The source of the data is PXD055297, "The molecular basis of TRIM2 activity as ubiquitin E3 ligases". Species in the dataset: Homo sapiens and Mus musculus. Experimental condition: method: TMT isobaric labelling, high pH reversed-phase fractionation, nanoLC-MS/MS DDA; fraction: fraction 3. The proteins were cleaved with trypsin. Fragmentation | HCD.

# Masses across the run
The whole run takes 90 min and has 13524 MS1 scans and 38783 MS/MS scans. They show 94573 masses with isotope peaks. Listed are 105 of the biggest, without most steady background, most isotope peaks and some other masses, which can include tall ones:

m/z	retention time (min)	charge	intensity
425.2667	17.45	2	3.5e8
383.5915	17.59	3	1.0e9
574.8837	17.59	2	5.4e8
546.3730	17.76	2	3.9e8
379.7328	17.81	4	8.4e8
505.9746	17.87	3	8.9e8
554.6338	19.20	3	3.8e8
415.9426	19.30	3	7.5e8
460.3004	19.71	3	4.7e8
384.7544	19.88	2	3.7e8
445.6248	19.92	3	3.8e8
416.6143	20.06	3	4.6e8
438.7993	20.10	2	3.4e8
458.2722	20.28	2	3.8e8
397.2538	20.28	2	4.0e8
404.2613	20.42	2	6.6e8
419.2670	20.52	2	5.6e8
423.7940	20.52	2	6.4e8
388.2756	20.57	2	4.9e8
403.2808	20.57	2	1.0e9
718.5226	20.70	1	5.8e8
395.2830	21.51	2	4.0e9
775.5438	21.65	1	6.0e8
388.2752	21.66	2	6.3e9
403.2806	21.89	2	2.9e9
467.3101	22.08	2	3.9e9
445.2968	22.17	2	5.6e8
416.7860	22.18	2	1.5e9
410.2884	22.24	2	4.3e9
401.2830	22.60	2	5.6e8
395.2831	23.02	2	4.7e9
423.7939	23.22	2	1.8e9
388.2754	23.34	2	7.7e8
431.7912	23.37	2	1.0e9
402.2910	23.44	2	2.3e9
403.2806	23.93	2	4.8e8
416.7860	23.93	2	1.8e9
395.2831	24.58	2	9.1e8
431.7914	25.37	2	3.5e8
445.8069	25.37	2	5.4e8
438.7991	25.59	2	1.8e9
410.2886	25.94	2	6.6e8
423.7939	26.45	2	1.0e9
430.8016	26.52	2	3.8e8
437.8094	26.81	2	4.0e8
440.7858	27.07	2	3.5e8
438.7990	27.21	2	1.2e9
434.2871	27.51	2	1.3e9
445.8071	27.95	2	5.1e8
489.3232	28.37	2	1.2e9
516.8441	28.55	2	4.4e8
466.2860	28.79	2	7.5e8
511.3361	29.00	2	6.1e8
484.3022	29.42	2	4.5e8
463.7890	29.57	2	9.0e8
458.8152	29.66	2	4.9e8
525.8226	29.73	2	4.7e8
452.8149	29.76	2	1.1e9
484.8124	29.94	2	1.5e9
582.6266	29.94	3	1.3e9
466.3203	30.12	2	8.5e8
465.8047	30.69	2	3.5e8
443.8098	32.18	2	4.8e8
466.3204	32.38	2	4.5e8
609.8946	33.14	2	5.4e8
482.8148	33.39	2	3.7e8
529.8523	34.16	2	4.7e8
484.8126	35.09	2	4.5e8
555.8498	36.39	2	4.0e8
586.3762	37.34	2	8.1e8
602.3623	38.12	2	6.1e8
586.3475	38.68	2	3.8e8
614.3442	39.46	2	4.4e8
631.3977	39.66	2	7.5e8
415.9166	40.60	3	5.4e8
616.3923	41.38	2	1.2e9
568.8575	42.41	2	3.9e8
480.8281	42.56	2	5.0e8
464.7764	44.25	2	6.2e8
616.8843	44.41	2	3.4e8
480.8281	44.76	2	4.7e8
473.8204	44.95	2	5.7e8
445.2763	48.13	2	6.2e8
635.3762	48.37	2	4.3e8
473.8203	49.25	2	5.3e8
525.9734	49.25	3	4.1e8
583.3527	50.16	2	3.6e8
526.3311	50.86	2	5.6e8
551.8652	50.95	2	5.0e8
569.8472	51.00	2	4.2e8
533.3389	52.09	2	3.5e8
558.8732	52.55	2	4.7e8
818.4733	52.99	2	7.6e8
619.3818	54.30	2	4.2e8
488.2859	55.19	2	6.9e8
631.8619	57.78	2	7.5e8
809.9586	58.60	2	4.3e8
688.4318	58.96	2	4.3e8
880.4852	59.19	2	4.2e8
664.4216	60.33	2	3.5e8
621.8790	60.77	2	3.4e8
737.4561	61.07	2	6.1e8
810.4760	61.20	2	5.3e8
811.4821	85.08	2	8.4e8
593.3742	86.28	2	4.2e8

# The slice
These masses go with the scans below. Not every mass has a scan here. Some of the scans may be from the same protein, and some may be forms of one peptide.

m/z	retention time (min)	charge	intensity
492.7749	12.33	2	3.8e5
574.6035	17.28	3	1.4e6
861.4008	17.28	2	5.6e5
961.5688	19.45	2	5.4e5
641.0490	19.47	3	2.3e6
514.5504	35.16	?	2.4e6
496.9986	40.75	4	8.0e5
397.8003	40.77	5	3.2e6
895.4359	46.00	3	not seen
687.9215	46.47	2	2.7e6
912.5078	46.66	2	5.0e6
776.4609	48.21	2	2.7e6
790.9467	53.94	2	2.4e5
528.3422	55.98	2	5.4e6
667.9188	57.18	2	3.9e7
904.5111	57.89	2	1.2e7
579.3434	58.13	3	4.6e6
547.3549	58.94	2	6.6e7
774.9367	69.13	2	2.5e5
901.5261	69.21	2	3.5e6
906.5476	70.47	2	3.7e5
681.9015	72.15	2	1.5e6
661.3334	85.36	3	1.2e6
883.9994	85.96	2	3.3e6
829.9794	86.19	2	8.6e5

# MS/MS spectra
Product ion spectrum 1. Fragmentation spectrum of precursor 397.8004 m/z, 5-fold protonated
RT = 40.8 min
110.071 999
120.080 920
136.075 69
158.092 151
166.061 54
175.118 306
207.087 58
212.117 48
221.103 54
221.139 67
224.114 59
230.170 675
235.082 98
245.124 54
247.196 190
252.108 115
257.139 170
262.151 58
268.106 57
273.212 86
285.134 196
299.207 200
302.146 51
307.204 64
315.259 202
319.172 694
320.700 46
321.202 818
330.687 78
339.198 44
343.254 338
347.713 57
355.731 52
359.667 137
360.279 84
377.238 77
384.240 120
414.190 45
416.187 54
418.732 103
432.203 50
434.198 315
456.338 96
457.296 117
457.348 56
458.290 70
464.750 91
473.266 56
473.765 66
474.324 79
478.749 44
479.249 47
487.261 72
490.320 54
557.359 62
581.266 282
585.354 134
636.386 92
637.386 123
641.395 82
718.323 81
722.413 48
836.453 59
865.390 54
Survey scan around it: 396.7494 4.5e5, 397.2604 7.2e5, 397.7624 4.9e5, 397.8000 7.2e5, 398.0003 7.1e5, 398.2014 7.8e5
First choice: (+229.16)-LNQHNHFFHFDGSR
Match probability: 99%
Next best: none close
Ions assigned:
110.071 999 "Imm-H"
120.080 920 "Imm-F"
136.075 69 "?"
158.092 151 "y1-NH3+"
166.061 54 "?"
175.118 306 "y1+"
207.087 58 "?"
212.117 48 "?"
221.103 54 "?"
221.139 67 "?"
224.114 59 "int HN-CO"
230.170 675 "whole tag"
235.082 98 "?"
245.124 54 "y2-NH3+"
247.196 190 "?"
252.108 115 "int HN"
257.139 170 "int HF-CO"
262.151 58 "y2+"
268.106 57 "?"
273.212 86 "?"
285.134 196 "int HF"
299.207 200 "?"
302.146 51 "y3-NH3+"
307.204 64 "?"
315.259 202 "a1+"
319.172 694 "y3+"
320.700 46 "?"
321.202 818 "?"
330.687 78 "?"
339.198 44 "?"
343.254 338 "b1+"
347.713 57 "?"
355.731 52 "?"
359.667 137 "y6++"
360.279 84 "?"
377.238 77 "?"
384.240 120 "?"
414.190 45 "?"
416.187 54 "y4-H2O+"
418.732 103 "b5++"
432.203 50 "int HFF"
434.198 315 "y4+"
456.338 96 "?"
457.296 117 "b2+"
457.348 56 "?"
458.290 70 "?"
464.750 91 "?"
473.266 56 "?"
473.765 66 "?"
474.324 79 "?"
478.749 44 "b6-NH3++"
479.249 47 "b6-NH3++ 13C"
487.261 72 "b6++"
490.320 54 "?"
557.359 62 "a3+"
581.266 282 "y5+"
585.354 134 "b3+"
636.386 92 "?"
637.386 123 "?"
641.395 82 "?"
718.323 81 "y6+"
722.413 48 "b4+"
836.453 59 "b5+"
865.390 54 "y7+"

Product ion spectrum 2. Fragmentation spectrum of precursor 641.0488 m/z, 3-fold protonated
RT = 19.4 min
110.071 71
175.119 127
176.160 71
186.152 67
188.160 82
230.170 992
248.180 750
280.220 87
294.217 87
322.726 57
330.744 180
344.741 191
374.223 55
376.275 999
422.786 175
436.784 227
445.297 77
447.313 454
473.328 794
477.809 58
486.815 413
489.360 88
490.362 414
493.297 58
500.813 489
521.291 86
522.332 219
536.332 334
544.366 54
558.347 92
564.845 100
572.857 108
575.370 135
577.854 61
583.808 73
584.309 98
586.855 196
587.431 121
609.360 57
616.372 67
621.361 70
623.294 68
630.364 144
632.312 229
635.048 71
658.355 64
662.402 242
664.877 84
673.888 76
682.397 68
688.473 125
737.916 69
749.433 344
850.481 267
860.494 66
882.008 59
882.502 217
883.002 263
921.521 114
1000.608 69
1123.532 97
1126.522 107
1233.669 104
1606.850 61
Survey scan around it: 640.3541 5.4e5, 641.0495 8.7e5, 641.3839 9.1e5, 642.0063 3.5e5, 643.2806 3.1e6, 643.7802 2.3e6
First choice: (+229.16)-K(+229.16)TPSQATSSQAK(+229.16)
Match probability: 99%
Next best: none close
Ions assigned:
110.071 71 "?"
175.119 127 "?"
176.160 71 "?"
186.152 67 "?"
188.160 82 "?"
230.170 992 "whole tag"
248.180 750 "?"
280.220 87 "?"
294.217 87 "b1++"
322.726 57 "?"
330.744 180 "?"
344.741 191 "b2++"
374.223 55 "?"
376.275 999 "y1+"
422.786 175 "?"
436.784 227 "b4++"
445.297 77 "?"
447.313 454 "y2+"
473.328 794 "?"
477.809 58 "?"
486.815 413 "?"
489.360 88 "?"
490.362 414 "?"
493.297 58 "?"
500.813 489 "b5++"
521.291 86 "?"
522.332 219 "?"
536.332 334 "b6++"
544.366 54 "?"
558.347 92 "y3-NH3+"
564.845 100 "?"
572.857 108 "?"
575.370 135 "y3+"
577.854 61 "b7-H2O++"
583.808 73 "?"
584.309 98 "?"
586.855 196 "b7++"
587.431 121 "b1+"
609.360 57 "?"
616.372 67 "?"
621.361 70 "b8-H2O++"
623.294 68 "?"
630.364 144 "?"
632.312 229 "?"
635.048 71 "prec-H2O+++"
658.355 64 "?"
662.402 242 "y4+"
664.877 84 "b9-H2O++"
673.888 76 "b9++"
682.397 68 "?"
688.473 125 "b2+"
737.916 69 "b10++"
749.433 344 "y5+"
850.481 267 "y6+"
860.494 66 "?"
882.008 59 "?"
882.502 217 "?"
883.002 263 "?"
921.521 114 "y7+"
1000.608 69 "?"
1123.532 97 "?"
1126.522 107 "?"
1233.669 104 "y10+"
1606.850 61 "?"

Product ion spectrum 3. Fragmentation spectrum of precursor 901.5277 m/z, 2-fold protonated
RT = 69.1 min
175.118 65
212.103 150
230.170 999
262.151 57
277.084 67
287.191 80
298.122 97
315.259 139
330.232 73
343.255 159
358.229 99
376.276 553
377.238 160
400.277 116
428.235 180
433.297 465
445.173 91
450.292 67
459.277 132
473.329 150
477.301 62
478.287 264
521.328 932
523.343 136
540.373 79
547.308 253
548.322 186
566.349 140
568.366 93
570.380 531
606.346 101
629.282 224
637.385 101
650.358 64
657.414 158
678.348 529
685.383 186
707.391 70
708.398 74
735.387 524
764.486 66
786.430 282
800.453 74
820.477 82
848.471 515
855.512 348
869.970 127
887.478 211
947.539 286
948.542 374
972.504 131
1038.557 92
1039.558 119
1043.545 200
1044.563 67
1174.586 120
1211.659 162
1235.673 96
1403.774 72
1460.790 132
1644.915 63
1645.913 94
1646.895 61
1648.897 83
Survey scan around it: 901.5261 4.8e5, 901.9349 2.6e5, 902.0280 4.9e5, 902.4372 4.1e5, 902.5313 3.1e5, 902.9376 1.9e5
First choice: (+229.16)-GATFELVPTSPPK(+229.16)
Match probability: 99%
Next best: none close
Ions assigned:
175.118 65 "?"
212.103 150 "?"
230.170 999 "whole tag"
262.151 57 "?"
277.084 67 "?"
287.191 80 "b1+"
298.122 97 "?"
315.259 139 "?"
330.232 73 "a2+"
343.255 159 "?"
358.229 99 "b2+"
376.276 553 "y1+"
377.238 160 "?"
400.277 116 "?"
428.235 180 "?"
433.297 465 "?"
445.173 91 "?"
450.292 67 "?"
459.277 132 "b3+"
473.329 150 "y2+"
477.301 62 "?"
478.287 264 "?"
521.328 932 "?"
523.343 136 "?"
540.373 79 "?"
547.308 253 "?"
548.322 186 "?"
566.349 140 "?"
568.366 93 "?"
570.380 531 "y3+"
606.346 101 "b4+"
629.282 224 "?"
637.385 101 "?"
650.358 64 "?"
657.414 158 "y4+"
678.348 529 "?"
685.383 186 "?"
707.391 70 "a5+"
708.398 74 "?"
735.387 524 "b5+"
764.486 66 "?"
786.430 282 "?"
800.453 74 "?"
820.477 82 "a6+"
848.471 515 "b6+"
855.512 348 "y6+"
869.970 127 "?"
887.478 211 "?"
947.539 286 "b7+"
948.542 374 "?"
972.504 131 "?"
1038.557 92 "?"
1039.558 119 "?"
1043.545 200 "?"
1044.563 67 "?"
1174.586 120 "?"
1211.659 162 "?"
1235.673 96 "?"
1403.774 72 "?"
1460.790 132 "?"
1644.915 63 "?"
1645.913 94 "?"
1646.895 61 "?"
1648.897 83 "?"

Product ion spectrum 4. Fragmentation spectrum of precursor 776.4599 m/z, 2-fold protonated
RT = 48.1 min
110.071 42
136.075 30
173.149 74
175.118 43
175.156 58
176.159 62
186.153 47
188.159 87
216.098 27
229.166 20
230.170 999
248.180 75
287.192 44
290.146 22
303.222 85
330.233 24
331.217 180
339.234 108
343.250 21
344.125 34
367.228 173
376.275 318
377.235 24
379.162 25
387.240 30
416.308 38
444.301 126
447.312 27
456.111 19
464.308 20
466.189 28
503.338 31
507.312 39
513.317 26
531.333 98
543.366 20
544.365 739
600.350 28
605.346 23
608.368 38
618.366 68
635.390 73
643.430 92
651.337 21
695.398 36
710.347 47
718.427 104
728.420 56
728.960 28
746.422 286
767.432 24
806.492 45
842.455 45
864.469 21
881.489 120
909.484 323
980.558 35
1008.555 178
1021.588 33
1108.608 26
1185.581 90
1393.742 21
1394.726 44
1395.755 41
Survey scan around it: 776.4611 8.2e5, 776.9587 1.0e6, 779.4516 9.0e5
First choice: (+229.16)-TLSSQYVPAK(+229.16)
Match probability: 99%
Next best: none close
Ions assigned:
110.071 42 "?"
136.075 30 "Imm-Y"
173.149 74 "?"
175.118 43 "?"
175.156 58 "?"
176.159 62 "?"
186.153 47 "?"
188.159 87 "?"
216.098 27 "int SQ"
229.166 20 "?"
230.170 999 "whole tag"
248.180 75 "?"
287.192 44 "?"
290.146 22 "?"
303.222 85 "a1+"
330.233 24 "?"
331.217 180 "b1+"
339.234 108 "?"
343.250 21 "?"
344.125 34 "?"
367.228 173 "?"
376.275 318 "y1+"
377.235 24 "?"
379.162 25 "int SQY"
387.240 30 "?"
416.308 38 "a2+"
444.301 126 "b2+"
447.312 27 "y2+"
456.111 19 "?"
464.308 20 "?"
466.189 28 "int SSQY"
503.338 31 "a3+"
507.312 39 "?"
513.317 26 "b3-H2O+"
531.333 98 "b3+"
543.366 20 "?"
544.365 739 "y3+"
600.350 28 "b4-H2O+"
605.346 23 "?"
608.368 38 "?"
618.366 68 "b4+"
635.390 73 "?"
643.430 92 "y4+"
651.337 21 "?"
695.398 36 "?"
710.347 47 "?"
718.427 104 "a5+"
728.420 56 "b5-H2O+"
728.960 28 "?"
746.422 286 "b5+"
767.432 24 "?"
806.492 45 "y5+"
842.455 45 "?"
864.469 21 "?"
881.489 120 "a6+"
909.484 323 "b6+"
980.558 35 "a7+"
1008.555 178 "b7+"
1021.588 33 "y7+"
1108.608 26 "y8+"
1185.581 90 "?"
1393.742 21 "?"
1394.726 44 "?"
1395.755 41 "?"

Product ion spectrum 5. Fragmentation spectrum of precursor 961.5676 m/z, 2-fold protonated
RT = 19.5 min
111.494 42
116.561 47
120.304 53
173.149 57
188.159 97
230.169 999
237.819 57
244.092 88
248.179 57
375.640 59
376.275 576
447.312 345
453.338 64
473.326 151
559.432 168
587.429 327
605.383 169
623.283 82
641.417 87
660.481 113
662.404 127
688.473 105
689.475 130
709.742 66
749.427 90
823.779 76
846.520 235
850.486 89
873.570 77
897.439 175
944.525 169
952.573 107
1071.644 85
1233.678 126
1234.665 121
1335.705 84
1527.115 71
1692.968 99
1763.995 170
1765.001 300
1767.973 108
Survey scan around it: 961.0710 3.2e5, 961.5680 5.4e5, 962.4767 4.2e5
First choice: (+229.16)-K(+229.16)TPSQATSSQAK(+229.16) with an M+1 precursor
Match probability: 90%
Next best: (+229.16)-K(+229.16)TPSQ(+0.98)ATSSQAK(+229.16) (5%)
A deamidated peptide is hard to tell from a heavier isotope of the unmodified one.
Ions assigned for the leading candidate:
111.494 42 "?"
116.561 47 "?"
120.304 53 "?"
173.149 57 "?"
188.159 97 "?"
230.169 999 "whole tag"
237.819 57 "?"
244.092 88 "?"
248.179 57 "?"
375.640 59 "?"
376.275 576 "y1+"
447.312 345 "y2+"
453.338 64 "?"
473.326 151 "?"
559.432 168 "a1+"
587.429 327 "b1+"
605.383 169 "?"
623.283 82 "?"
641.417 87 "?"
660.481 113 "a2+"
662.404 127 "y4+"
688.473 105 "b2+"
689.475 130 "b2+ 13C"
709.742 66 "?"
749.427 90 "y5+"
823.779 76 "?"
846.520 235 "?"
850.486 89 "y6+"
873.570 77 "?"
897.439 175 "?"
944.525 169 "?"
952.573 107 "prec-NH3++"
1071.644 85 "b6+"
1233.678 126 "y10+"
1234.665 121 "?"
1335.705 84 "?"
1527.115 71 "?"
1692.968 99 "?"
1763.995 170 "?"
1765.001 300 "?"
1767.973 108 "?"

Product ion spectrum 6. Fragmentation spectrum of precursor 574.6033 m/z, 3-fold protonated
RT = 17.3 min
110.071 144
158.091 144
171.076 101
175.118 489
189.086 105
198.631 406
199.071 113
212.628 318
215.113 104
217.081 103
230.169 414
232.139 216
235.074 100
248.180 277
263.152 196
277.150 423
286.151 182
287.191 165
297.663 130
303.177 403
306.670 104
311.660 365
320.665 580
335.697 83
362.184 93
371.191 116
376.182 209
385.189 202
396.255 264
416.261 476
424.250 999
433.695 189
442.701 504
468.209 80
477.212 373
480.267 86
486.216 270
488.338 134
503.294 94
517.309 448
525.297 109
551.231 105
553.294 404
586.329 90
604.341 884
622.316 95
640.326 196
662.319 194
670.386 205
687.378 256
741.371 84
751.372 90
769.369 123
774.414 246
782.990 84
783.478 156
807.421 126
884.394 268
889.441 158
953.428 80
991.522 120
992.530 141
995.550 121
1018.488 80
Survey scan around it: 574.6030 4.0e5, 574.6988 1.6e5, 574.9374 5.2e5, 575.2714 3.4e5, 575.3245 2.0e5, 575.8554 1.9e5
First choice: (+229.16)-GHESEDSM(+15.99)STLAGR
Match probability: 99%
Next best: none close
Ions assigned:
110.071 144 "Imm-H"
158.091 144 "y1-NH3+"
171.076 101 "int ST-H2O"
175.118 489 "y1+"
189.086 105 "int ST"
198.631 406 "?"
199.071 113 "int ES-H2O"
212.628 318 "b2++"
215.113 104 "y2-NH3+"
217.081 103 "int ES"
230.169 414 "whole tag"
232.139 216 "y2+"
235.074 100 "int SM(+15.99)"
248.180 277 "?"
263.152 196 "?"
277.150 423 "b3++"
286.151 182 "y3-NH3+"
287.191 165 "b1+"
297.663 130 "?"
303.177 403 "y3+"
306.670 104 "?"
311.660 365 "b4-H2O++"
320.665 580 "b4++"
335.697 83 "?"
362.184 93 "?"
371.191 116 "?"
376.182 209 "b5-H2O++"
385.189 202 "b5++"
396.255 264 "a2+"
416.261 476 "y4+"
424.250 999 "b2+"
433.695 189 "b6-H2O++"
442.701 504 "b6++"
468.209 80 "?"
477.212 373 "b7-H2O++"
480.267 86 "?"
486.216 270 "b7++"
488.338 134 "?"
503.294 94 "?"
517.309 448 "y5+"
525.297 109 "a3+"
551.231 105 "?"
553.294 404 "b3+"
586.329 90 "y6-H2O+"
604.341 884 "y6+"
622.316 95 "b4-H2O+"
640.326 196 "b4+"
662.319 194 "?"
670.386 205 "?"
687.378 256 "y7-CH4SO+"
741.371 84 "a5+"
751.372 90 "y7+"
769.369 123 "b5+"
774.414 246 "y8-CH4SO+"
782.990 84 "?"
783.478 156 "?"
807.421 126 "?"
884.394 268 "b6+"
889.441 158 "y9-CH4SO+"
953.428 80 "y9+"
991.522 120 "?"
992.530 141 "?"
995.550 121 "?"
1018.488 80 "?"

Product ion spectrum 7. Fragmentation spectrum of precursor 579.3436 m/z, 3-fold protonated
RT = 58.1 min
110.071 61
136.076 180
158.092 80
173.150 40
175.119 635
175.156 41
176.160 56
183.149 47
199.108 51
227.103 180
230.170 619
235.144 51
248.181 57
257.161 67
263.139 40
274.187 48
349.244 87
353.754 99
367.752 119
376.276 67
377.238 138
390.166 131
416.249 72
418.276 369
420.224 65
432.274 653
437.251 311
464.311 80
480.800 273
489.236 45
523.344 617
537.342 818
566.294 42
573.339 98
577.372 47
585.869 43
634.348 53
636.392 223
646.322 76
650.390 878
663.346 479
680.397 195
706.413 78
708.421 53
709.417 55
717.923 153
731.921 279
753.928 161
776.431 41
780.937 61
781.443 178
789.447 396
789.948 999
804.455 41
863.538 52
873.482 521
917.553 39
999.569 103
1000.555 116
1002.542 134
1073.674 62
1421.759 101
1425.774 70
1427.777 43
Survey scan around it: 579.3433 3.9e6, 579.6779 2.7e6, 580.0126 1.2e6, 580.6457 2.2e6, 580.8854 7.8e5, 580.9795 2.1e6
First choice: (+229.16)-FK(+229.16)EPLPEYVR
Match probability: 99%
Next best: none close
Ions assigned:
110.071 61 "?"
136.076 180 "Imm-Y"
158.092 80 "y1-NH3+"
173.150 40 "?"
175.119 635 "y1+"
175.156 41 "?"
176.160 56 "?"
183.149 47 "?"
199.108 51 "int EP-CO"
227.103 180 "int EP"
230.170 619 "whole tag"
235.144 51 "int YV-CO"
248.181 57 "?"
257.161 67 "y2-NH3+"
263.139 40 "int YV"
274.187 48 "y2+"
349.244 87 "a1+"
353.754 99 "?"
367.752 119 "b2++"
376.276 67 "?"
377.238 138 "b1+"
390.166 131 "int PEY"
416.249 72 "?"
418.276 369 "?"
420.224 65 "y3-NH3+"
432.274 653 "b3++"
437.251 311 "y3+"
464.311 80 "?"
480.800 273 "b4++"
489.236 45 "int PEYV"
523.344 617 "?"
537.342 818 "b5++"
566.294 42 "y4+"
573.339 98 "prec-H2O+++"
577.372 47 "?"
585.869 43 "b6++"
634.348 53 "?"
636.392 223 "?"
646.322 76 "y5-NH3+"
650.390 878 "b7++"
663.346 479 "y5+"
680.397 195 "y9++"
706.413 78 "?"
708.421 53 "?"
709.417 55 "?"
717.923 153 "?"
731.921 279 "b8++"
753.928 161 "?"
776.431 41 "y6+"
780.937 61 "?"
781.443 178 "?"
789.447 396 "?"
789.948 999 "?"
804.455 41 "?"
863.538 52 "b3+"
873.482 521 "y7+"
917.553 39 "?"
999.569 103 "?"
1000.555 116 "?"
1002.542 134 "?"
1073.674 62 "b5+"
1421.759 101 "?"
1425.774 70 "?"
1427.777 43 "?"

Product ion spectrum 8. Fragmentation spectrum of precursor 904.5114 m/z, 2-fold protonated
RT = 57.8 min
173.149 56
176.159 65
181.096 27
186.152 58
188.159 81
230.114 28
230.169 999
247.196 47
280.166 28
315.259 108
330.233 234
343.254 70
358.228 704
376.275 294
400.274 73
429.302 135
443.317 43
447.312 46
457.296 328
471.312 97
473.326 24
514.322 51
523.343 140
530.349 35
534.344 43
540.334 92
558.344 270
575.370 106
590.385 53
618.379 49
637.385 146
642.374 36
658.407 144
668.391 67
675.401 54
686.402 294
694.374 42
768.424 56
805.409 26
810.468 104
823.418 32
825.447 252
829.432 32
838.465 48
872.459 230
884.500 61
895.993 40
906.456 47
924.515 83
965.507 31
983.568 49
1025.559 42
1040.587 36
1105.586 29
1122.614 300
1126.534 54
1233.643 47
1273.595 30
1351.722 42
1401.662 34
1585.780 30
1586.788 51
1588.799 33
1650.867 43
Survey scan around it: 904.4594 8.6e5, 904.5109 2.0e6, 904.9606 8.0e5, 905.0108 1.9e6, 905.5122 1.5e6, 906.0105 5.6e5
First choice: (+229.16)-QVTQPTVGMNFK(+229.16)
Match probability: 99%
Next best: none close
Ions assigned:
173.149 56 "?"
176.159 65 "?"
181.096 27 "?"
186.152 58 "?"
188.159 81 "?"
230.114 28 "int TQ"
230.169 999 "whole tag"
247.196 47 "?"
280.166 28 "?"
315.259 108 "?"
330.233 234 "a1+"
343.254 70 "?"
358.228 704 "b1+"
376.275 294 "y1+"
400.274 73 "?"
429.302 135 "a2+"
443.317 43 "?"
447.312 46 "?"
457.296 328 "b2+"
471.312 97 "?"
473.326 24 "?"
514.322 51 "?"
523.343 140 "y2+"
530.349 35 "a3+"
534.344 43 "?"
540.334 92 "b3-H2O+"
558.344 270 "b3+"
575.370 106 "?"
590.385 53 "?"
618.379 49 "?"
637.385 146 "y3+"
642.374 36 "?"
658.407 144 "a4+"
668.391 67 "b4-H2O+"
675.401 54 "?"
686.402 294 "b4+"
694.374 42 "?"
768.424 56 "y4+"
805.409 26 "?"
810.468 104 "?"
823.418 32 "?"
825.447 252 "y5+"
829.432 32 "?"
838.465 48 "?"
872.459 230 "?"
884.500 61 "b6+"
895.993 40 "prec-NH3++"
906.456 47 "?"
924.515 83 "y6+"
965.507 31 "?"
983.568 49 "b7+"
1025.559 42 "y7+"
1040.587 36 "b8+"
1105.586 29 "y8-NH3+"
1122.614 300 "y8+"
1126.534 54 "?"
1233.643 47 "y9-NH3+"
1273.595 30 "?"
1351.722 42 "y10+"
1401.662 34 "?"
1585.780 30 "?"
1586.788 51 "?"
1588.799 33 "?"
1650.867 43 "?"

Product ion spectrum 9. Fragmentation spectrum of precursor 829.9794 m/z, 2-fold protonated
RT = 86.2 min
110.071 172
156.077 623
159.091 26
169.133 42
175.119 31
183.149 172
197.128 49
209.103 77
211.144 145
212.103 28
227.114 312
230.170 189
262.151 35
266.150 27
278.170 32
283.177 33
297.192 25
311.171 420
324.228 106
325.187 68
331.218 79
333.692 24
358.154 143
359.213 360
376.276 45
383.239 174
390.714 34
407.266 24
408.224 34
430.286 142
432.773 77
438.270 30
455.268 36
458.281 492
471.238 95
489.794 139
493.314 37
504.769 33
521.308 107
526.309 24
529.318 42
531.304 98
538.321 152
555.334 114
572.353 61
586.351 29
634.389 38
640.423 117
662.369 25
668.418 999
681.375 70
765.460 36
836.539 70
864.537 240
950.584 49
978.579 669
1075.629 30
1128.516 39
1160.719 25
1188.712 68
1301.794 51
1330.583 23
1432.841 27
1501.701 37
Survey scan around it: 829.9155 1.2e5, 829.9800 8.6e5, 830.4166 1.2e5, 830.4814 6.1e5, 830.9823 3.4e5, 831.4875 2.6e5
First choice: (+229.16)-EVPLPVNPILMAH
Match probability: 99%
Next best: none close
Ions assigned:
110.071 172 "Imm-H"
156.077 623 "y1+"
159.091 26 "?"
169.133 42 "int VP-CO"
175.119 31 "?"
183.149 172 "int PL-CO"
197.128 49 "int VP"
209.103 77 "y2-H2O+"
211.144 145 "int PL"
212.103 28 "int NP"
227.114 312 "y2+"
230.170 189 "whole tag"
262.151 35 "?"
266.150 27 "?"
278.170 32 "?"
283.177 33 "?"
297.192 25 "?"
311.171 420 "int PVN"
324.228 106 "int PIL"
325.187 68 "int NPI"
331.218 79 "a1+"
333.692 24 "?"
358.154 143 "y3+"
359.213 360 "b1+"
376.276 45 "?"
383.239 174 "?"
390.714 34 "?"
407.266 24 "int VPLP"
408.224 34 "int PVNP"
430.286 142 "a2+"
432.773 77 "?"
438.270 30 "int NPIL"
455.268 36 "int PILM"
458.281 492 "b2+"
471.238 95 "y4+"
489.794 139 "?"
493.314 37 "?"
504.769 33 "?"
521.308 107 "int PLPVN"
526.309 24 "int PILMA"
529.318 42 "?"
531.304 98 "?"
538.321 152 "?"
555.334 114 "b3+"
572.353 61 "?"
586.351 29 "?"
634.389 38 "int PVNPIL"
640.423 117 "a4+"
662.369 25 "?"
668.418 999 "b4+"
681.375 70 "y6+"
765.460 36 "?"
836.539 70 "a6+"
864.537 240 "b6+"
950.584 49 "a7+"
978.579 669 "b7+"
1075.629 30 "b8+"
1128.516 39 "?"
1160.719 25 "a9+"
1188.712 68 "b9+"
1301.794 51 "b10+"
1330.583 23 "?"
1432.841 27 "b11+"
1501.701 37 "?"

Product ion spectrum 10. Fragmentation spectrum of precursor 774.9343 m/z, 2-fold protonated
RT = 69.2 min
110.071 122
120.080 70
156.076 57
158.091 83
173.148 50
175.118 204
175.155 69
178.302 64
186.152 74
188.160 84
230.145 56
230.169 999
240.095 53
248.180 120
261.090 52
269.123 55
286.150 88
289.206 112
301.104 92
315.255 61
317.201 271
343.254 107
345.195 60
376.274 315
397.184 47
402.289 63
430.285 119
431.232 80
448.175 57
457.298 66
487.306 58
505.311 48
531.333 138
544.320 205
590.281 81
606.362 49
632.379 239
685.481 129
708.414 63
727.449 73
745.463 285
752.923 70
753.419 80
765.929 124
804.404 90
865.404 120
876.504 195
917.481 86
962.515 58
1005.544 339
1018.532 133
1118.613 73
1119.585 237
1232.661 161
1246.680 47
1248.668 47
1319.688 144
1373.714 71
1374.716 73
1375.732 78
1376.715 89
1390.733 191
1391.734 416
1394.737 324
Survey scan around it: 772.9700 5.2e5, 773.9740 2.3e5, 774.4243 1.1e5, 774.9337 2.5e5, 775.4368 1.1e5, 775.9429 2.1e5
First choice: (+229.16)-SLTTIMELQQR
Match probability: 99%
Next best: none close
Ions assigned:
110.071 122 "?"
120.080 70 "?"
156.076 57 "?"
158.091 83 "y1-NH3+"
173.148 50 "?"
175.118 204 "y1+"
175.155 69 "?"
178.302 64 "?"
186.152 74 "?"
188.160 84 "?"
230.145 56 "?"
230.169 999 "whole tag"
240.095 53 "?"
248.180 120 "?"
261.090 52 "int ME"
269.123 55 "?"
286.150 88 "y2-NH3+"
289.206 112 "a1+"
301.104 92 "?"
315.255 61 "?"
317.201 271 "b1+"
343.254 107 "?"
345.195 60 "?"
376.274 315 "?"
397.184 47 "?"
402.289 63 "a2+"
430.285 119 "b2+"
431.232 80 "y3+"
448.175 57 "?"
457.298 66 "?"
487.306 58 "?"
505.311 48 "?"
531.333 138 "b3+"
544.320 205 "y4+"
590.281 81 "?"
606.362 49 "?"
632.379 239 "b4+"
685.481 129 "?"
708.414 63 "?"
727.449 73 "b5-H2O+"
745.463 285 "b5+"
752.923 70 "?"
753.419 80 "?"
765.929 124 "prec-H2O++"
804.404 90 "y6+"
865.404 120 "?"
876.504 195 "b6+"
917.481 86 "y7+"
962.515 58 "?"
1005.544 339 "b7+"
1018.532 133 "y8+"
1118.613 73 "?"
1119.585 237 "y9+"
1232.661 161 "y10+"
1246.680 47 "b9+"
1248.668 47 "?"
1319.688 144 "?"
1373.714 71 "?"
1374.716 73 "?"
1375.732 78 "?"
1376.715 89 "?"
1390.733 191 "?"
1391.734 416 "?"
1394.737 324 "?"

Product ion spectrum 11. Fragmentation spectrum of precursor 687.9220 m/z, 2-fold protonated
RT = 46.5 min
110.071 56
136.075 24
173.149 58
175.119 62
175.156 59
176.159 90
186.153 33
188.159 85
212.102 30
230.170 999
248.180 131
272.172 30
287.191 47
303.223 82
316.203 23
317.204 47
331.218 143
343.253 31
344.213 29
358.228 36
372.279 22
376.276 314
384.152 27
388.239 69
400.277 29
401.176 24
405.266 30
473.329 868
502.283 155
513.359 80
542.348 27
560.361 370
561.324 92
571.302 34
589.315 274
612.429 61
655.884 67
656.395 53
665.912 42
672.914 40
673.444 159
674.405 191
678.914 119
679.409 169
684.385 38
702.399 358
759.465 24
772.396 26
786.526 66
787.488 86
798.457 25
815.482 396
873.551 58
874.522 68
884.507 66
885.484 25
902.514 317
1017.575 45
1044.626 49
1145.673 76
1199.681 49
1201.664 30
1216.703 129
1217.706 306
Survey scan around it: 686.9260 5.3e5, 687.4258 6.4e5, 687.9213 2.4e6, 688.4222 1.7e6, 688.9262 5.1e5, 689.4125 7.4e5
First choice: (+229.16)-TGNSLLSPK(+229.16)
Match probability: 99%
Next best: none close
Ions assigned:
110.071 56 "?"
136.075 24 "?"
173.149 58 "?"
175.119 62 "?"
175.156 59 "?"
176.159 90 "?"
186.153 33 "?"
188.159 85 "?"
212.102 30 "?"
230.170 999 "whole tag"
248.180 131 "?"
272.172 30 "?"
287.191 47 "?"
303.223 82 "a1+"
316.203 23 "?"
317.204 47 "?"
331.218 143 "b1+"
343.253 31 "?"
344.213 29 "?"
358.228 36 "?"
372.279 22 "?"
376.276 314 "y1+"
384.152 27 "?"
388.239 69 "b2+"
400.277 29 "?"
401.176 24 "?"
405.266 30 "?"
473.329 868 "y2+"
502.283 155 "b3+"
513.359 80 "?"
542.348 27 "y3-H2O+"
560.361 370 "y3+"
561.324 92 "?"
571.302 34 "b4-H2O+"
589.315 274 "b4+"
612.429 61 "?"
655.884 67 "?"
656.395 53 "?"
665.912 42 "?"
672.914 40 "?"
673.444 159 "y4+"
674.405 191 "a5+"
678.914 119 "prec-H2O++"
679.409 169 "prec-NH3++"
684.385 38 "b5-H2O+"
702.399 358 "b5+"
759.465 24 "?"
772.396 26 "?"
786.526 66 "y5+"
787.488 86 "a6+"
798.457 25 "b6-NH3+"
815.482 396 "b6+"
873.551 58 "?"
874.522 68 "a7+"
884.507 66 "b7-H2O+"
885.484 25 "b7-NH3+"
902.514 317 "b7+"
1017.575 45 "?"
1044.626 49 "y8+"
1145.673 76 "?"
1199.681 49 "?"
1201.664 30 "?"
1216.703 129 "?"
1217.706 306 "?"

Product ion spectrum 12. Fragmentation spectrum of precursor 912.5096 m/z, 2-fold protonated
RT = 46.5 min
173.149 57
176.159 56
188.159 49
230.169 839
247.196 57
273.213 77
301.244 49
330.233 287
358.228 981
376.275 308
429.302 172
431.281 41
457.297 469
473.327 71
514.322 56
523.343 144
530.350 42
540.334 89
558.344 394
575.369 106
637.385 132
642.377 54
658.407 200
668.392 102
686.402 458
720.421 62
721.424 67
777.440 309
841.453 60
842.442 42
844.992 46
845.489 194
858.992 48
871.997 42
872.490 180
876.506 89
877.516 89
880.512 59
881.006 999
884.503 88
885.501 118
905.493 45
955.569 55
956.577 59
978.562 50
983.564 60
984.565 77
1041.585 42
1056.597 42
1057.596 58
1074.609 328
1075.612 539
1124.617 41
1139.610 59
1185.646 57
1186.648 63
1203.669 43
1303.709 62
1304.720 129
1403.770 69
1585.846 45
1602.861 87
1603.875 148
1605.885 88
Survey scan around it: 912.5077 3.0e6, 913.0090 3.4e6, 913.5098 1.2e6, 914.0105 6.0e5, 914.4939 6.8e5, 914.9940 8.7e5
Relative to scan 8, the neutral mass is about 16.00 Da heavier. Recurring here: that scan's b2+, b3+, b4+, b6+, b7+, y1+, y2+ and y3+.
First choice: (+229.16)-QVTQPTVGM(+15.99)NFK(+229.16)
Match probability: 99%
Next best: none close
Ions assigned:
173.149 57 "?"
176.159 56 "?"
188.159 49 "?"
230.169 839 "whole tag"
247.196 57 "?"
273.213 77 "?"
301.244 49 "?"
330.233 287 "a1+"
358.228 981 "b1+"
376.275 308 "y1+"
429.302 172 "a2+"
431.281 41 "?"
457.297 469 "b2+"
473.327 71 "?"
514.322 56 "?"
523.343 144 "y2+"
530.350 42 "a3+"
540.334 89 "b3-H2O+"
558.344 394 "b3+"
575.369 106 "?"
637.385 132 "y3+"
642.377 54 "?"
658.407 200 "a4+"
668.392 102 "b4-H2O+"
686.402 458 "b4+"
720.421 62 "y4-CH4SO+"
721.424 67 "?"
777.440 309 "y5-CH4SO+"
841.453 60 "?"
842.442 42 "?"
844.992 46 "?"
845.489 194 "?"
858.992 48 "?"
871.997 42 "?"
872.490 180 "?"
876.506 89 "y6-CH4SO+"
877.516 89 "y6-CH4SO+ 13C"
880.512 59 "prec-CH4SO++"
881.006 999 "?"
884.503 88 "b6+"
885.501 118 "?"
905.493 45 "?"
955.569 55 "a7+"
956.577 59 "a7+ 13C"
978.562 50 "?"
983.564 60 "b7+"
984.565 77 "?"
1041.585 42 "?"
1056.597 42 "?"
1057.596 58 "?"
1074.609 328 "y8-CH4SO+"
1075.612 539 "?"
1124.617 41 "?"
1139.610 59 "?"
1185.646 57 "?"
1186.648 63 "?"
1203.669 43 "?"
1303.709 62 "y10-CH4SO+"
1304.720 129 "?"
1403.770 69 "?"
1585.846 45 "?"
1602.861 87 "?"
1603.875 148 "?"
1605.885 88 "?"

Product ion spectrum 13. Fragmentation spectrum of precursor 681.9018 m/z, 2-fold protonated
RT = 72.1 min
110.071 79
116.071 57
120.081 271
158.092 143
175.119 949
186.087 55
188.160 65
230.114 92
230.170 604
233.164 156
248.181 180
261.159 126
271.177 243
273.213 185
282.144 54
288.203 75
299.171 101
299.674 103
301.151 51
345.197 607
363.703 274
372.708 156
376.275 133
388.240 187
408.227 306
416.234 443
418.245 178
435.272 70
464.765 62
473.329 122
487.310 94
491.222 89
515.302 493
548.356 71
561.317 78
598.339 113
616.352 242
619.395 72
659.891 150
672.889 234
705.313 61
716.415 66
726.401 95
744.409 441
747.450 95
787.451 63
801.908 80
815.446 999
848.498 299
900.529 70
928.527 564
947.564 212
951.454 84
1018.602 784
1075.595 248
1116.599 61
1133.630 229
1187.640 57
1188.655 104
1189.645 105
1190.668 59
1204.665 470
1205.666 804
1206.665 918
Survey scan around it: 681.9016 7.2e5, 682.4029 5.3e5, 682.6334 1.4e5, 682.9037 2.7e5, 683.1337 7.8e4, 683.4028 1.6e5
First choice: (+229.16)-DAVTQALFLR
Match probability: 99%
Next best: none close
Ions assigned:
110.071 79 "?"
116.071 57 "?"
120.081 271 "Imm-F"
158.092 143 "y1-NH3+"
175.119 949 "y1+"
186.087 55 "?"
188.160 65 "?"
230.114 92 "int TQ"
230.170 604 "whole tag"
233.164 156 "int LF-CO"
248.181 180 "?"
261.159 126 "int LF"
271.177 243 "y2-NH3+"
273.213 185 "?"
282.144 54 "?"
288.203 75 "y2+"
299.171 101 "?"
299.674 103 "?"
301.151 51 "int TQA"
345.197 607 "b1+"
363.703 274 "?"
372.708 156 "?"
376.275 133 "?"
388.240 187 "a2+"
408.227 306 "?"
416.234 443 "b2+"
418.245 178 "y3-NH3+"
435.272 70 "y3+"
464.765 62 "?"
473.329 122 "?"
487.310 94 "a3+"
491.222 89 "?"
515.302 493 "b3+"
548.356 71 "y4+"
561.317 78 "?"
598.339 113 "b4-H2O+"
616.352 242 "b4+"
619.395 72 "y5+"
659.891 150 "?"
672.889 234 "prec-H2O++"
705.313 61 "?"
716.415 66 "a5+"
726.401 95 "b5-H2O+"
744.409 441 "b5+"
747.450 95 "y6+"
787.451 63 "a6+"
801.908 80 "?"
815.446 999 "b6+"
848.498 299 "y7+"
900.529 70 "a7+"
928.527 564 "b7+"
947.564 212 "y8+"
951.454 84 "?"
1018.602 784 "y9+"
1075.595 248 "b8+"
1116.599 61 "?"
1133.630 229 "?"
1187.640 57 "?"
1188.655 104 "?"
1189.645 105 "?"
1190.668 59 "?"
1204.665 470 "?"
1205.666 804 "?"
1206.665 918 "?"

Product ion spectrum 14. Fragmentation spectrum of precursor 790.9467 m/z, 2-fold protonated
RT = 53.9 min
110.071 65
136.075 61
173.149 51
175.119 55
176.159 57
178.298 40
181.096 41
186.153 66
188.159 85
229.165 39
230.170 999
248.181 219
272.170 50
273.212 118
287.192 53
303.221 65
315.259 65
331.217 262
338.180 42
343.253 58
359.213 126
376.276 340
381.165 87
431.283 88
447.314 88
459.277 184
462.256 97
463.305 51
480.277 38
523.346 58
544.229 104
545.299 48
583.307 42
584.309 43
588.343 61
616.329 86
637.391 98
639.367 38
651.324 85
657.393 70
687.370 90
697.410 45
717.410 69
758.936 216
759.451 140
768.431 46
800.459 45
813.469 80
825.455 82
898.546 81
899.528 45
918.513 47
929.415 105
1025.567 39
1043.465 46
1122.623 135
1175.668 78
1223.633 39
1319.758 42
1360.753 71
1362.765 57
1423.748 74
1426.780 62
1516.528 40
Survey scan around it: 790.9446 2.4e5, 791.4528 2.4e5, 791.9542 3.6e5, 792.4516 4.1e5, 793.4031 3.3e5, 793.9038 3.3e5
Relative to scan 8, this peptide measures about 227.13 Da lighter. The peaks in common include that scan's y1+, y2+, y3+, y4+, y5+, y7+ and y8+. Shifted by that mass: scan 8's b3+ to 331.217 (b1+ here), b4+ to 459.277 (b2+ here), b8+ to 813.469 (b6+ here).
First choice: (+229.16)-TQPTVGMNFK(+229.16)
Match probability: 99%
Next best: none close
Ions assigned:
110.071 65 "?"
136.075 61 "?"
173.149 51 "?"
175.119 55 "?"
176.159 57 "?"
178.298 40 "?"
181.096 41 "?"
186.153 66 "?"
188.159 85 "?"
229.165 39 "?"
230.170 999 "whole tag"
248.181 219 "?"
272.170 50 "?"
273.212 118 "?"
287.192 53 "?"
303.221 65 "a1+"
315.259 65 "?"
331.217 262 "b1+"
338.180 42 "?"
343.253 58 "?"
359.213 126 "?"
376.276 340 "y1+"
381.165 87 "?"
431.283 88 "a2+"
447.314 88 "?"
459.277 184 "b2+"
462.256 97 "?"
463.305 51 "?"
480.277 38 "?"
523.346 58 "y2+"
544.229 104 "?"
545.299 48 "?"
583.307 42 "?"
584.309 43 "?"
588.343 61 "?"
616.329 86 "?"
637.391 98 "y3+"
639.367 38 "b4-H2O+"
651.324 85 "?"
657.393 70 "?"
687.370 90 "?"
697.410 45 "?"
717.410 69 "?"
758.936 216 "?"
759.451 140 "?"
768.431 46 "y4+"
800.459 45 "?"
813.469 80 "b6+"
825.455 82 "y5+"
898.546 81 "?"
899.528 45 "?"
918.513 47 "?"
929.415 105 "?"
1025.567 39 "y7+"
1043.465 46 "?"
1122.623 135 "y8+"
1175.668 78 "?"
1223.633 39 "?"
1319.758 42 "?"
1360.753 71 "?"
1362.765 57 "?"
1423.748 74 "?"
1426.780 62 "?"
1516.528 40 "?"

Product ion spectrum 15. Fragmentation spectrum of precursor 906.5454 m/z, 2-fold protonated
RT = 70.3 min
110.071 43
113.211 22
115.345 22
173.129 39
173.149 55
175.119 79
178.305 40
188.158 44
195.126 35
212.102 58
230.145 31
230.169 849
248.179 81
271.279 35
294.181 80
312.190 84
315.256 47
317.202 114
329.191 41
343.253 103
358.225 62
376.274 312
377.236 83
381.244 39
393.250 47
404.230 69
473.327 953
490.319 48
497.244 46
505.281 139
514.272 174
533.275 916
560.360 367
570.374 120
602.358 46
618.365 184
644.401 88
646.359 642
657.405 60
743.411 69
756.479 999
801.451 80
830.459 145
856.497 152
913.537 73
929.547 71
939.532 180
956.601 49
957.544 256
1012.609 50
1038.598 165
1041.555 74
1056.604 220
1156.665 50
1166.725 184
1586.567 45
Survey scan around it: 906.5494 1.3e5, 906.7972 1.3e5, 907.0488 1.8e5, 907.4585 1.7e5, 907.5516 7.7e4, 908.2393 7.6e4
First choice: (+229.16)-SSELPLTVPVSPK(+229.16)
Match probability: 99%
Next best: none close
Ions assigned:
110.071 43 "?"
113.211 22 "?"
115.345 22 "?"
173.129 39 "?"
173.149 55 "?"
175.119 79 "?"
178.305 40 "?"
188.158 44 "?"
195.126 35 "?"
212.102 58 "?"
230.145 31 "?"
230.169 849 "whole tag"
248.179 81 "?"
271.279 35 "?"
294.181 80 "int PLT-H2O"
312.190 84 "int PLT"
315.256 47 "?"
317.202 114 "b1+"
329.191 41 "?"
343.253 103 "?"
358.225 62 "?"
376.274 312 "y1+"
377.236 83 "?"
381.244 39 "?"
393.250 47 "?"
404.230 69 "b2+"
473.327 953 "y2+"
490.319 48 "?"
497.244 46 "?"
505.281 139 "a3+"
514.272 174 "?"
533.275 916 "b3+"
560.360 367 "y3+"
570.374 120 "?"
602.358 46 "?"
618.365 184 "a4+"
644.401 88 "?"
646.359 642 "b4+"
657.405 60 "?"
743.411 69 "b5+"
756.479 999 "y5+"
801.451 80 "?"
830.459 145 "?"
856.497 152 "b6+"
913.537 73 "?"
929.547 71 "a7+"
939.532 180 "b7-H2O+"
956.601 49 "y7+"
957.544 256 "b7+"
1012.609 50 "?"
1038.598 165 "b8-H2O+"
1041.555 74 "?"
1056.604 220 "b8+"
1156.665 50 "?"
1166.725 184 "y9+"
1586.567 45 "?"

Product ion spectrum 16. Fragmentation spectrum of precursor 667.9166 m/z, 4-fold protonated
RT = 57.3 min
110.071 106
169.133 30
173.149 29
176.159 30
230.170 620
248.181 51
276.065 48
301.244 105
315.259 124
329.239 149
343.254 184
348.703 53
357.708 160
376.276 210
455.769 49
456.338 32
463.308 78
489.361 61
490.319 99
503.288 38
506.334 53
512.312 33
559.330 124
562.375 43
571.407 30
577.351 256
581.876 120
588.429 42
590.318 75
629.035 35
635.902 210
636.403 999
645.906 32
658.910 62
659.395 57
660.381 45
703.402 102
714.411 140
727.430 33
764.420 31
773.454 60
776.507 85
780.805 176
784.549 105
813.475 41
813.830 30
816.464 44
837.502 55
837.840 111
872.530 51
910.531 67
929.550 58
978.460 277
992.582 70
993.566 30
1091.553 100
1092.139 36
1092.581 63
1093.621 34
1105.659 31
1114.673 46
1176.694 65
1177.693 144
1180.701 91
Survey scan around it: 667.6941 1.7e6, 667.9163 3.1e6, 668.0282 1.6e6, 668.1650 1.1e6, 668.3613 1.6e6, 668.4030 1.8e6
First choice: (+229.16)-VPIK(+229.16)DEEEEK(+229.16)PVVIK(+229.16)
Match probability: 98%
Next best: none close
Ions assigned:
110.071 106 "?"
169.133 30 "?"
173.149 29 "?"
176.159 30 "?"
230.170 620 "whole tag"
248.181 51 "?"
276.065 48 "?"
301.244 105 "a1+"
315.259 124 "?"
329.239 149 "b1+"
343.254 184 "?"
348.703 53 "?"
357.708 160 "?"
376.276 210 "y1+"
455.769 49 "?"
456.338 32 "?"
463.308 78 "?"
489.361 61 "y2+"
490.319 99 "?"
503.288 38 "?"
506.334 53 "b5++"
512.312 33 "?"
559.330 124 "?"
562.375 43 "?"
571.407 30 "y6++"
577.351 256 "?"
581.876 120 "?"
588.429 42 "y3+"
590.318 75 "?"
629.035 35 "b10+++"
635.902 210 "?"
636.403 999 "?"
645.906 32 "?"
658.910 62 "?"
659.395 57 "?"
660.381 45 "?"
703.402 102 "?"
714.411 140 "?"
727.430 33 "b13+++"
764.420 31 "b9++"
773.454 60 "?"
776.507 85 "?"
780.805 176 "y14+++"
784.549 105 "y5+"
813.475 41 "?"
813.830 30 "?"
816.464 44 "?"
837.502 55 "?"
837.840 111 "?"
872.530 51 "?"
910.531 67 "?"
929.550 58 "?"
978.460 277 "?"
992.582 70 "?"
993.566 30 "?"
1091.553 100 "?"
1092.139 36 "?"
1092.581 63 "?"
1093.621 34 "?"
1105.659 31 "?"
1114.673 46 "?"
1176.694 65 "?"
1177.693 144 "?"
1180.701 91 "?"
Apparently also in the isolation window: (+229.16)-LTDTLVSK(+229.16) [z=2] - y2+ 463.308, b3+ 559.330, y3+ 562.375, b4+ 660.381, y5+ 776.507, b6+ 872.530, y7+ 992.582

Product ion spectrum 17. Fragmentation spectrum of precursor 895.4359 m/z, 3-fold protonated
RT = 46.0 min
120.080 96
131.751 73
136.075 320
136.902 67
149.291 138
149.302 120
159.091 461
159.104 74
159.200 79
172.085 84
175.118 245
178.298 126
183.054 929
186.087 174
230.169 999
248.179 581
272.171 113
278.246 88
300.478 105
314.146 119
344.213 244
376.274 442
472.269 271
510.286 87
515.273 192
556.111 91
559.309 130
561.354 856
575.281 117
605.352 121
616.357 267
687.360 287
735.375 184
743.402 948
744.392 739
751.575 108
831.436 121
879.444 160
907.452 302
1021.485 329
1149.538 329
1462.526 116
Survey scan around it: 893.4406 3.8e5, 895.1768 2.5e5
First choice: no reliable match

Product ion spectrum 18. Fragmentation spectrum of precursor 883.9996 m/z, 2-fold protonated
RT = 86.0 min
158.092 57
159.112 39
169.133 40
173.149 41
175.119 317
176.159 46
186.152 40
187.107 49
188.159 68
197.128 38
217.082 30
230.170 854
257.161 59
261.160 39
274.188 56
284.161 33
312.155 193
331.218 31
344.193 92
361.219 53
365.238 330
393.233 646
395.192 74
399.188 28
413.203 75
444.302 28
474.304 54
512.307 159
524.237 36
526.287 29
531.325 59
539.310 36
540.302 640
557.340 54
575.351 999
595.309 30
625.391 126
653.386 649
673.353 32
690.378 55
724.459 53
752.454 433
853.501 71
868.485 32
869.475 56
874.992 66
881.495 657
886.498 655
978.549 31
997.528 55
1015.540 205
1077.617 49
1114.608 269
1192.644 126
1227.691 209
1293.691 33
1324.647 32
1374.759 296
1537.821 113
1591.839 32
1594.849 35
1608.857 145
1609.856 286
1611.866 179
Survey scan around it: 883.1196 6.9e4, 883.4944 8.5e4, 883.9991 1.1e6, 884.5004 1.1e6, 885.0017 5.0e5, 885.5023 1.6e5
First choice: (+229.16)-YFLVEPVDTLSVR
Match probability: 99%
Next best: none close
Ions assigned:
158.092 57 "y1-NH3+"
159.112 39 "int SV-CO"
169.133 40 "int PV-CO"
173.149 41 "?"
175.119 317 "y1+"
176.159 46 "?"
186.152 40 "?"
187.107 49 "int SV"
188.159 68 "?"
197.128 38 "int PV"
217.082 30 "int DT"
230.170 854 "whole tag"
257.161 59 "y2-NH3+"
261.160 39 "int FL"
274.188 56 "y2+"
284.161 33 "?"
312.155 193 "int PVD"
331.218 31 "?"
344.193 92 "y3-NH3+"
361.219 53 "y3+"
365.238 330 "a1+"
393.233 646 "b1+"
395.192 74 "?"
399.188 28 "?"
413.203 75 "int PVDT"
444.302 28 "?"
474.304 54 "y4+"
512.307 159 "a2+"
524.237 36 "?"
526.287 29 "int PVDTL"
531.325 59 "?"
539.310 36 "?"
540.302 640 "b2+"
557.340 54 "y5-H2O+"
575.351 999 "y5+"
595.309 30 "?"
625.391 126 "a3+"
653.386 649 "b3+"
673.353 32 "y6-NH3+"
690.378 55 "y6+"
724.459 53 "a4+"
752.454 433 "b4+"
853.501 71 "a5+"
868.485 32 "y8-H2O+"
869.475 56 "y8-NH3+"
874.992 66 "prec-H2O++"
881.495 657 "b5+"
886.498 655 "y8+"
978.549 31 "b6+"
997.528 55 "y9-H2O+"
1015.540 205 "y9+"
1077.617 49 "b7+"
1114.608 269 "y10+"
1192.644 126 "b8+"
1227.691 209 "y11+"
1293.691 33 "b9+"
1324.647 32 "?"
1374.759 296 "y12+"
1537.821 113 "?"
1591.839 32 "?"
1594.849 35 "?"
1608.857 145 "?"
1609.856 286 "?"
1611.866 179 "?"

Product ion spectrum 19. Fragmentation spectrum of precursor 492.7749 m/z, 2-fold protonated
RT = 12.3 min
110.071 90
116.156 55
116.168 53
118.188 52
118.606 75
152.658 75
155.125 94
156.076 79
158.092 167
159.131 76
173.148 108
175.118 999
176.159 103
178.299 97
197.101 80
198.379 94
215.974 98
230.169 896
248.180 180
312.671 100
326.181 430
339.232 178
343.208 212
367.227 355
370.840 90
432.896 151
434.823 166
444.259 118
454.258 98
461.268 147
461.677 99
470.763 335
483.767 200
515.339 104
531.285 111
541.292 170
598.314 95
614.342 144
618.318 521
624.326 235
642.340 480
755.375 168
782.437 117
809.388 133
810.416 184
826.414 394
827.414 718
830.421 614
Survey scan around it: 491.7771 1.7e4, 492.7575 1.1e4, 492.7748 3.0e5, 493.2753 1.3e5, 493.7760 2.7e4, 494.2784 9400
First choice: (+229.16)-HSSTPAR
Match probability: 98%
Next best: none close
Ions assigned:
110.071 90 "Imm-H"
116.156 55 "?"
116.168 53 "?"
118.188 52 "?"
118.606 75 "?"
152.658 75 "?"
155.125 94 "?"
156.076 79 "?"
158.092 167 "y1-NH3+"
159.131 76 "?"
173.148 108 "?"
175.118 999 "y1+"
176.159 103 "?"
178.299 97 "?"
197.101 80 "?"
198.379 94 "?"
215.974 98 "?"
230.169 896 "whole tag"
248.180 180 "?"
312.671 100 "b4-H2O++"
326.181 430 "y3-NH3+"
339.232 178 "a1+"
343.208 212 "y3+"
367.227 355 "b1+"
370.840 90 "?"
432.896 151 "?"
434.823 166 "?"
444.259 118 "y4+"
454.258 98 "b2+"
461.268 147 "?"
461.677 99 "?"
470.763 335 "?"
483.767 200 "prec-H2O++"
515.339 104 "?"
531.285 111 "y5+"
541.292 170 "b3+"
598.314 95 "?"
614.342 144 "a4+"
618.318 521 "y6+"
624.326 235 "b4-H2O+"
642.340 480 "b4+"
755.375 168 "?"
782.437 117 "a6+"
809.388 133 "?"
810.416 184 "b6+"
826.414 394 "?"
827.414 718 "?"
830.421 614 "?"

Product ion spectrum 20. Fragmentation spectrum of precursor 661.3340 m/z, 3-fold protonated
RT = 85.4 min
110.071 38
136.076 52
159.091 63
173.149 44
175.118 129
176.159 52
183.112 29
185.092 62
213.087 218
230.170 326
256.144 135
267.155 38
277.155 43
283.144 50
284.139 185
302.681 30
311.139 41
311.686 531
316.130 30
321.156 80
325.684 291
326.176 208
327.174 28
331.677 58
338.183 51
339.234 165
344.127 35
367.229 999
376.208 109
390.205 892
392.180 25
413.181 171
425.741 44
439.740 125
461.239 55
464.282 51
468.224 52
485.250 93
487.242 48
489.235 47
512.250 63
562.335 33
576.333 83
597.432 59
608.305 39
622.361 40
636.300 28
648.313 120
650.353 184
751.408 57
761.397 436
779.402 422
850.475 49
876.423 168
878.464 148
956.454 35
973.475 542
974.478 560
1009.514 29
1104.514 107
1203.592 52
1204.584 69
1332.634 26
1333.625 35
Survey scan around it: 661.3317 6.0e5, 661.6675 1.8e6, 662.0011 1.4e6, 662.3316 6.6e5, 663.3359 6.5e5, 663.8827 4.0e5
First choice: (+229.16)-HPWEVMPDLYFYR
Match probability: 99%
Next best: none close
Ions assigned:
110.071 38 "Imm-H"
136.076 52 "Imm-Y"
159.091 63 "Imm-W"
173.149 44 "?"
175.118 129 "y1+"
176.159 52 "?"
183.112 29 "?"
185.092 62 "int PD-CO"
213.087 218 "int PD"
230.170 326 "whole tag"
256.144 135 "int PW-CO"
267.155 38 "?"
277.155 43 "int LY"
283.144 50 "int YF-CO"
284.139 185 "int PW"
302.681 30 "?"
311.139 41 "int YF"
311.686 531 "?"
316.130 30 "int WE"
321.156 80 "y2-NH3+"
325.684 291 "b3++"
326.176 208 "?"
327.174 28 "?"
331.677 58 "?"
338.183 51 "y2+"
339.234 165 "a1+"
344.127 35 "int MPD"
367.229 999 "b1+"
376.208 109 "?"
390.205 892 "b4++"
392.180 25 "int DLY"
413.181 171 "int PWE"
425.741 44 "?"
439.740 125 "b5++"
461.239 55 "?"
464.282 51 "b2+"
468.224 52 "y3-NH3+"
485.250 93 "y3+"
487.242 48 "y7++"
489.235 47 "int PDLY"
512.250 63 "int PWEV"
562.335 33 "?"
576.333 83 "?"
597.432 59 "?"
608.305 39 "?"
622.361 40 "a3+"
636.300 28 "int PDLYF"
648.313 120 "y4+"
650.353 184 "?"
751.408 57 "a4+"
761.397 436 "y5+"
779.402 422 "b4+"
850.475 49 "a5+"
876.423 168 "y6+"
878.464 148 "b5+"
956.454 35 "y7-NH3+"
973.475 542 "y7+"
974.478 560 "y7+ 13C"
1009.514 29 "b6+"
1104.514 107 "y8+"
1203.592 52 "y9+"
1204.584 69 "?"
1332.634 26 "y10+"
1333.625 35 "?"

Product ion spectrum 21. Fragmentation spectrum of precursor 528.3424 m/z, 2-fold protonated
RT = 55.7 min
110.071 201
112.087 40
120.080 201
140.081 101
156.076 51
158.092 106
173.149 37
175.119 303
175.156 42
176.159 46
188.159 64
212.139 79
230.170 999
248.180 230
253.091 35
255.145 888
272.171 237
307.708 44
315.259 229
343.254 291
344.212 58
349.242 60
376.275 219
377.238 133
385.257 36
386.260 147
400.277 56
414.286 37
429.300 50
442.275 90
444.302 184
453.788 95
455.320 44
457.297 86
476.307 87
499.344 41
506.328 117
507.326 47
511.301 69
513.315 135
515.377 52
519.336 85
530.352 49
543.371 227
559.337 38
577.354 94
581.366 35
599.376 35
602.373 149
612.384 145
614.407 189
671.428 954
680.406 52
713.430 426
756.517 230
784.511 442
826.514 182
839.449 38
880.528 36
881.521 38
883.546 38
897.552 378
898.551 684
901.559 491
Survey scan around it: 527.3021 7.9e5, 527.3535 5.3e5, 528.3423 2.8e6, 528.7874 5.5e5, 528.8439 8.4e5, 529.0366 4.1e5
First choice: (+229.16)-LTVAGLPR
Match probability: 99%
Next best: none close
Ions assigned:
110.071 201 "?"
112.087 40 "Imm-R-NH3"
120.080 201 "?"
140.081 101 "?"
156.076 51 "?"
158.092 106 "y1-NH3+"
173.149 37 "?"
175.119 303 "y1+"
175.156 42 "?"
176.159 46 "?"
188.159 64 "?"
212.139 79 "?"
230.170 999 "whole tag"
248.180 230 "?"
253.091 35 "?"
255.145 888 "y2-NH3+"
272.171 237 "y2+"
307.708 44 "?"
315.259 229 "a1+"
343.254 291 "b1+"
344.212 58 "?"
349.242 60 "?"
376.275 219 "?"
377.238 133 "?"
385.257 36 "y3+"
386.260 147 "?"
400.277 56 "?"
414.286 37 "?"
429.300 50 "?"
442.275 90 "y4+"
444.302 184 "b2+"
453.788 95 "?"
455.320 44 "?"
457.297 86 "?"
476.307 87 "?"
499.344 41 "?"
506.328 117 "?"
507.326 47 "?"
511.301 69 "?"
513.315 135 "y5+"
515.377 52 "a3+"
519.336 85 "prec-H2O++"
530.352 49 "?"
543.371 227 "b3+"
559.337 38 "?"
577.354 94 "?"
581.366 35 "?"
599.376 35 "?"
602.373 149 "?"
612.384 145 "y6+"
614.407 189 "b4+"
671.428 954 "b5+"
680.406 52 "?"
713.430 426 "y7+"
756.517 230 "a6+"
784.511 442 "b6+"
826.514 182 "?"
839.449 38 "?"
880.528 36 "?"
881.521 38 "?"
883.546 38 "?"
897.552 378 "?"
898.551 684 "?"
901.559 491 "?"

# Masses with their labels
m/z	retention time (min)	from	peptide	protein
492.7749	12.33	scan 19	(+229.16)-HSSTPAR	Tpx2
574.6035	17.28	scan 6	(+229.16)-GHESEDSM(+15.99)STLAGR	Neo1
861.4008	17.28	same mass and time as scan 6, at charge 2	(+229.16)-GHESEDSM(+15.99)STLAGR	Neo1
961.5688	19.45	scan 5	(+229.16)-K(+229.16)TPSQATSSQAK(+229.16) with an M+1 precursor	Mboat7
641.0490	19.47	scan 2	(+229.16)-K(+229.16)TPSQATSSQAK(+229.16)	Mboat7
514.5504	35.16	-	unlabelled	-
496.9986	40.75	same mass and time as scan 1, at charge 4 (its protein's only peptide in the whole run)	(+229.16)-LNQHNHFFHFDGSR	Amfr (rests on one peptide)
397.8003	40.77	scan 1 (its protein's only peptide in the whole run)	(+229.16)-LNQHNHFFHFDGSR	Amfr (rests on one peptide)
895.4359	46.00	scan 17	unlabelled	-
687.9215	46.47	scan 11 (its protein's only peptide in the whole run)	(+229.16)-TGNSLLSPK(+229.16)	Vav3 (rests on one peptide)
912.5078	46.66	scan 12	(+229.16)-QVTQPTVGM(+15.99)NFK(+229.16)	Rps17
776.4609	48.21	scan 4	(+229.16)-TLSSQYVPAK(+229.16)	Uaca
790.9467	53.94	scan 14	(+229.16)-TQPTVGMNFK(+229.16)	Rps17
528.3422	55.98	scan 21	(+229.16)-LTVAGLPR	Neo1
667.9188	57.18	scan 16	(+229.16)-VPIK(+229.16)DEEEEK(+229.16)PVVIK(+229.16)	Tpx2
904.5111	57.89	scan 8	(+229.16)-QVTQPTVGMNFK(+229.16)	Rps17
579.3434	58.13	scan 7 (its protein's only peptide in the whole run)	(+229.16)-FK(+229.16)EPLPEYVR	Nob1 (rests on one peptide)
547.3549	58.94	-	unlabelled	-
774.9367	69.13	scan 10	(+229.16)-SLTTIMELQQR	Uaca
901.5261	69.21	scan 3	(+229.16)-GATFELVPTSPPK(+229.16)	Neo1
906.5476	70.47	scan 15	(+229.16)-SSELPLTVPVSPK(+229.16)	Tpx2
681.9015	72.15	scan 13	(+229.16)-DAVTQALFLR	Wdr3
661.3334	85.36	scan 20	(+229.16)-HPWEVMPDLYFYR	Rpsa (or a close relative)
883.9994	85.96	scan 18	(+229.16)-YFLVEPVDTLSVR	Neo1
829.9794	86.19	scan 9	(+229.16)-EVPLPVNPILMAH	Wdr3

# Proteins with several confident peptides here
- Scans 3, 6, 18 and 21: 4 peptides of Neogenin (Neo1, P97798). These scans cover residues 65-77, 157-164, 978-990 and 1248-1261 of its 1492 residues.
- Scans 4 and 10: 2 peptides of Uveal autoantigen with coiled-coil domains and ankyrin repeats (Uaca, Q8CGB3). These scans cover residues 856-865 and 1291-1301 of its 1411 residues.
- Scans 8, 12 and 14: 2 peptides of Small ribosomal subunit protein eS17 (Rps17, P63276). These scans cover residues 118-129 of its 135 residues.
- Scans 9 and 13: 2 peptides of WD repeat-containing protein 3 (Wdr3, Q8BHB4). These scans cover residues 150-159 and 786-798 of its 942 residues.
- Scans 15, 16 and 19: 3 peptides of Targeting protein for Xklp2 (Tpx2, A2APB8). These scans cover residues 292-298, 497-511 and 727-739 of its 745 residues.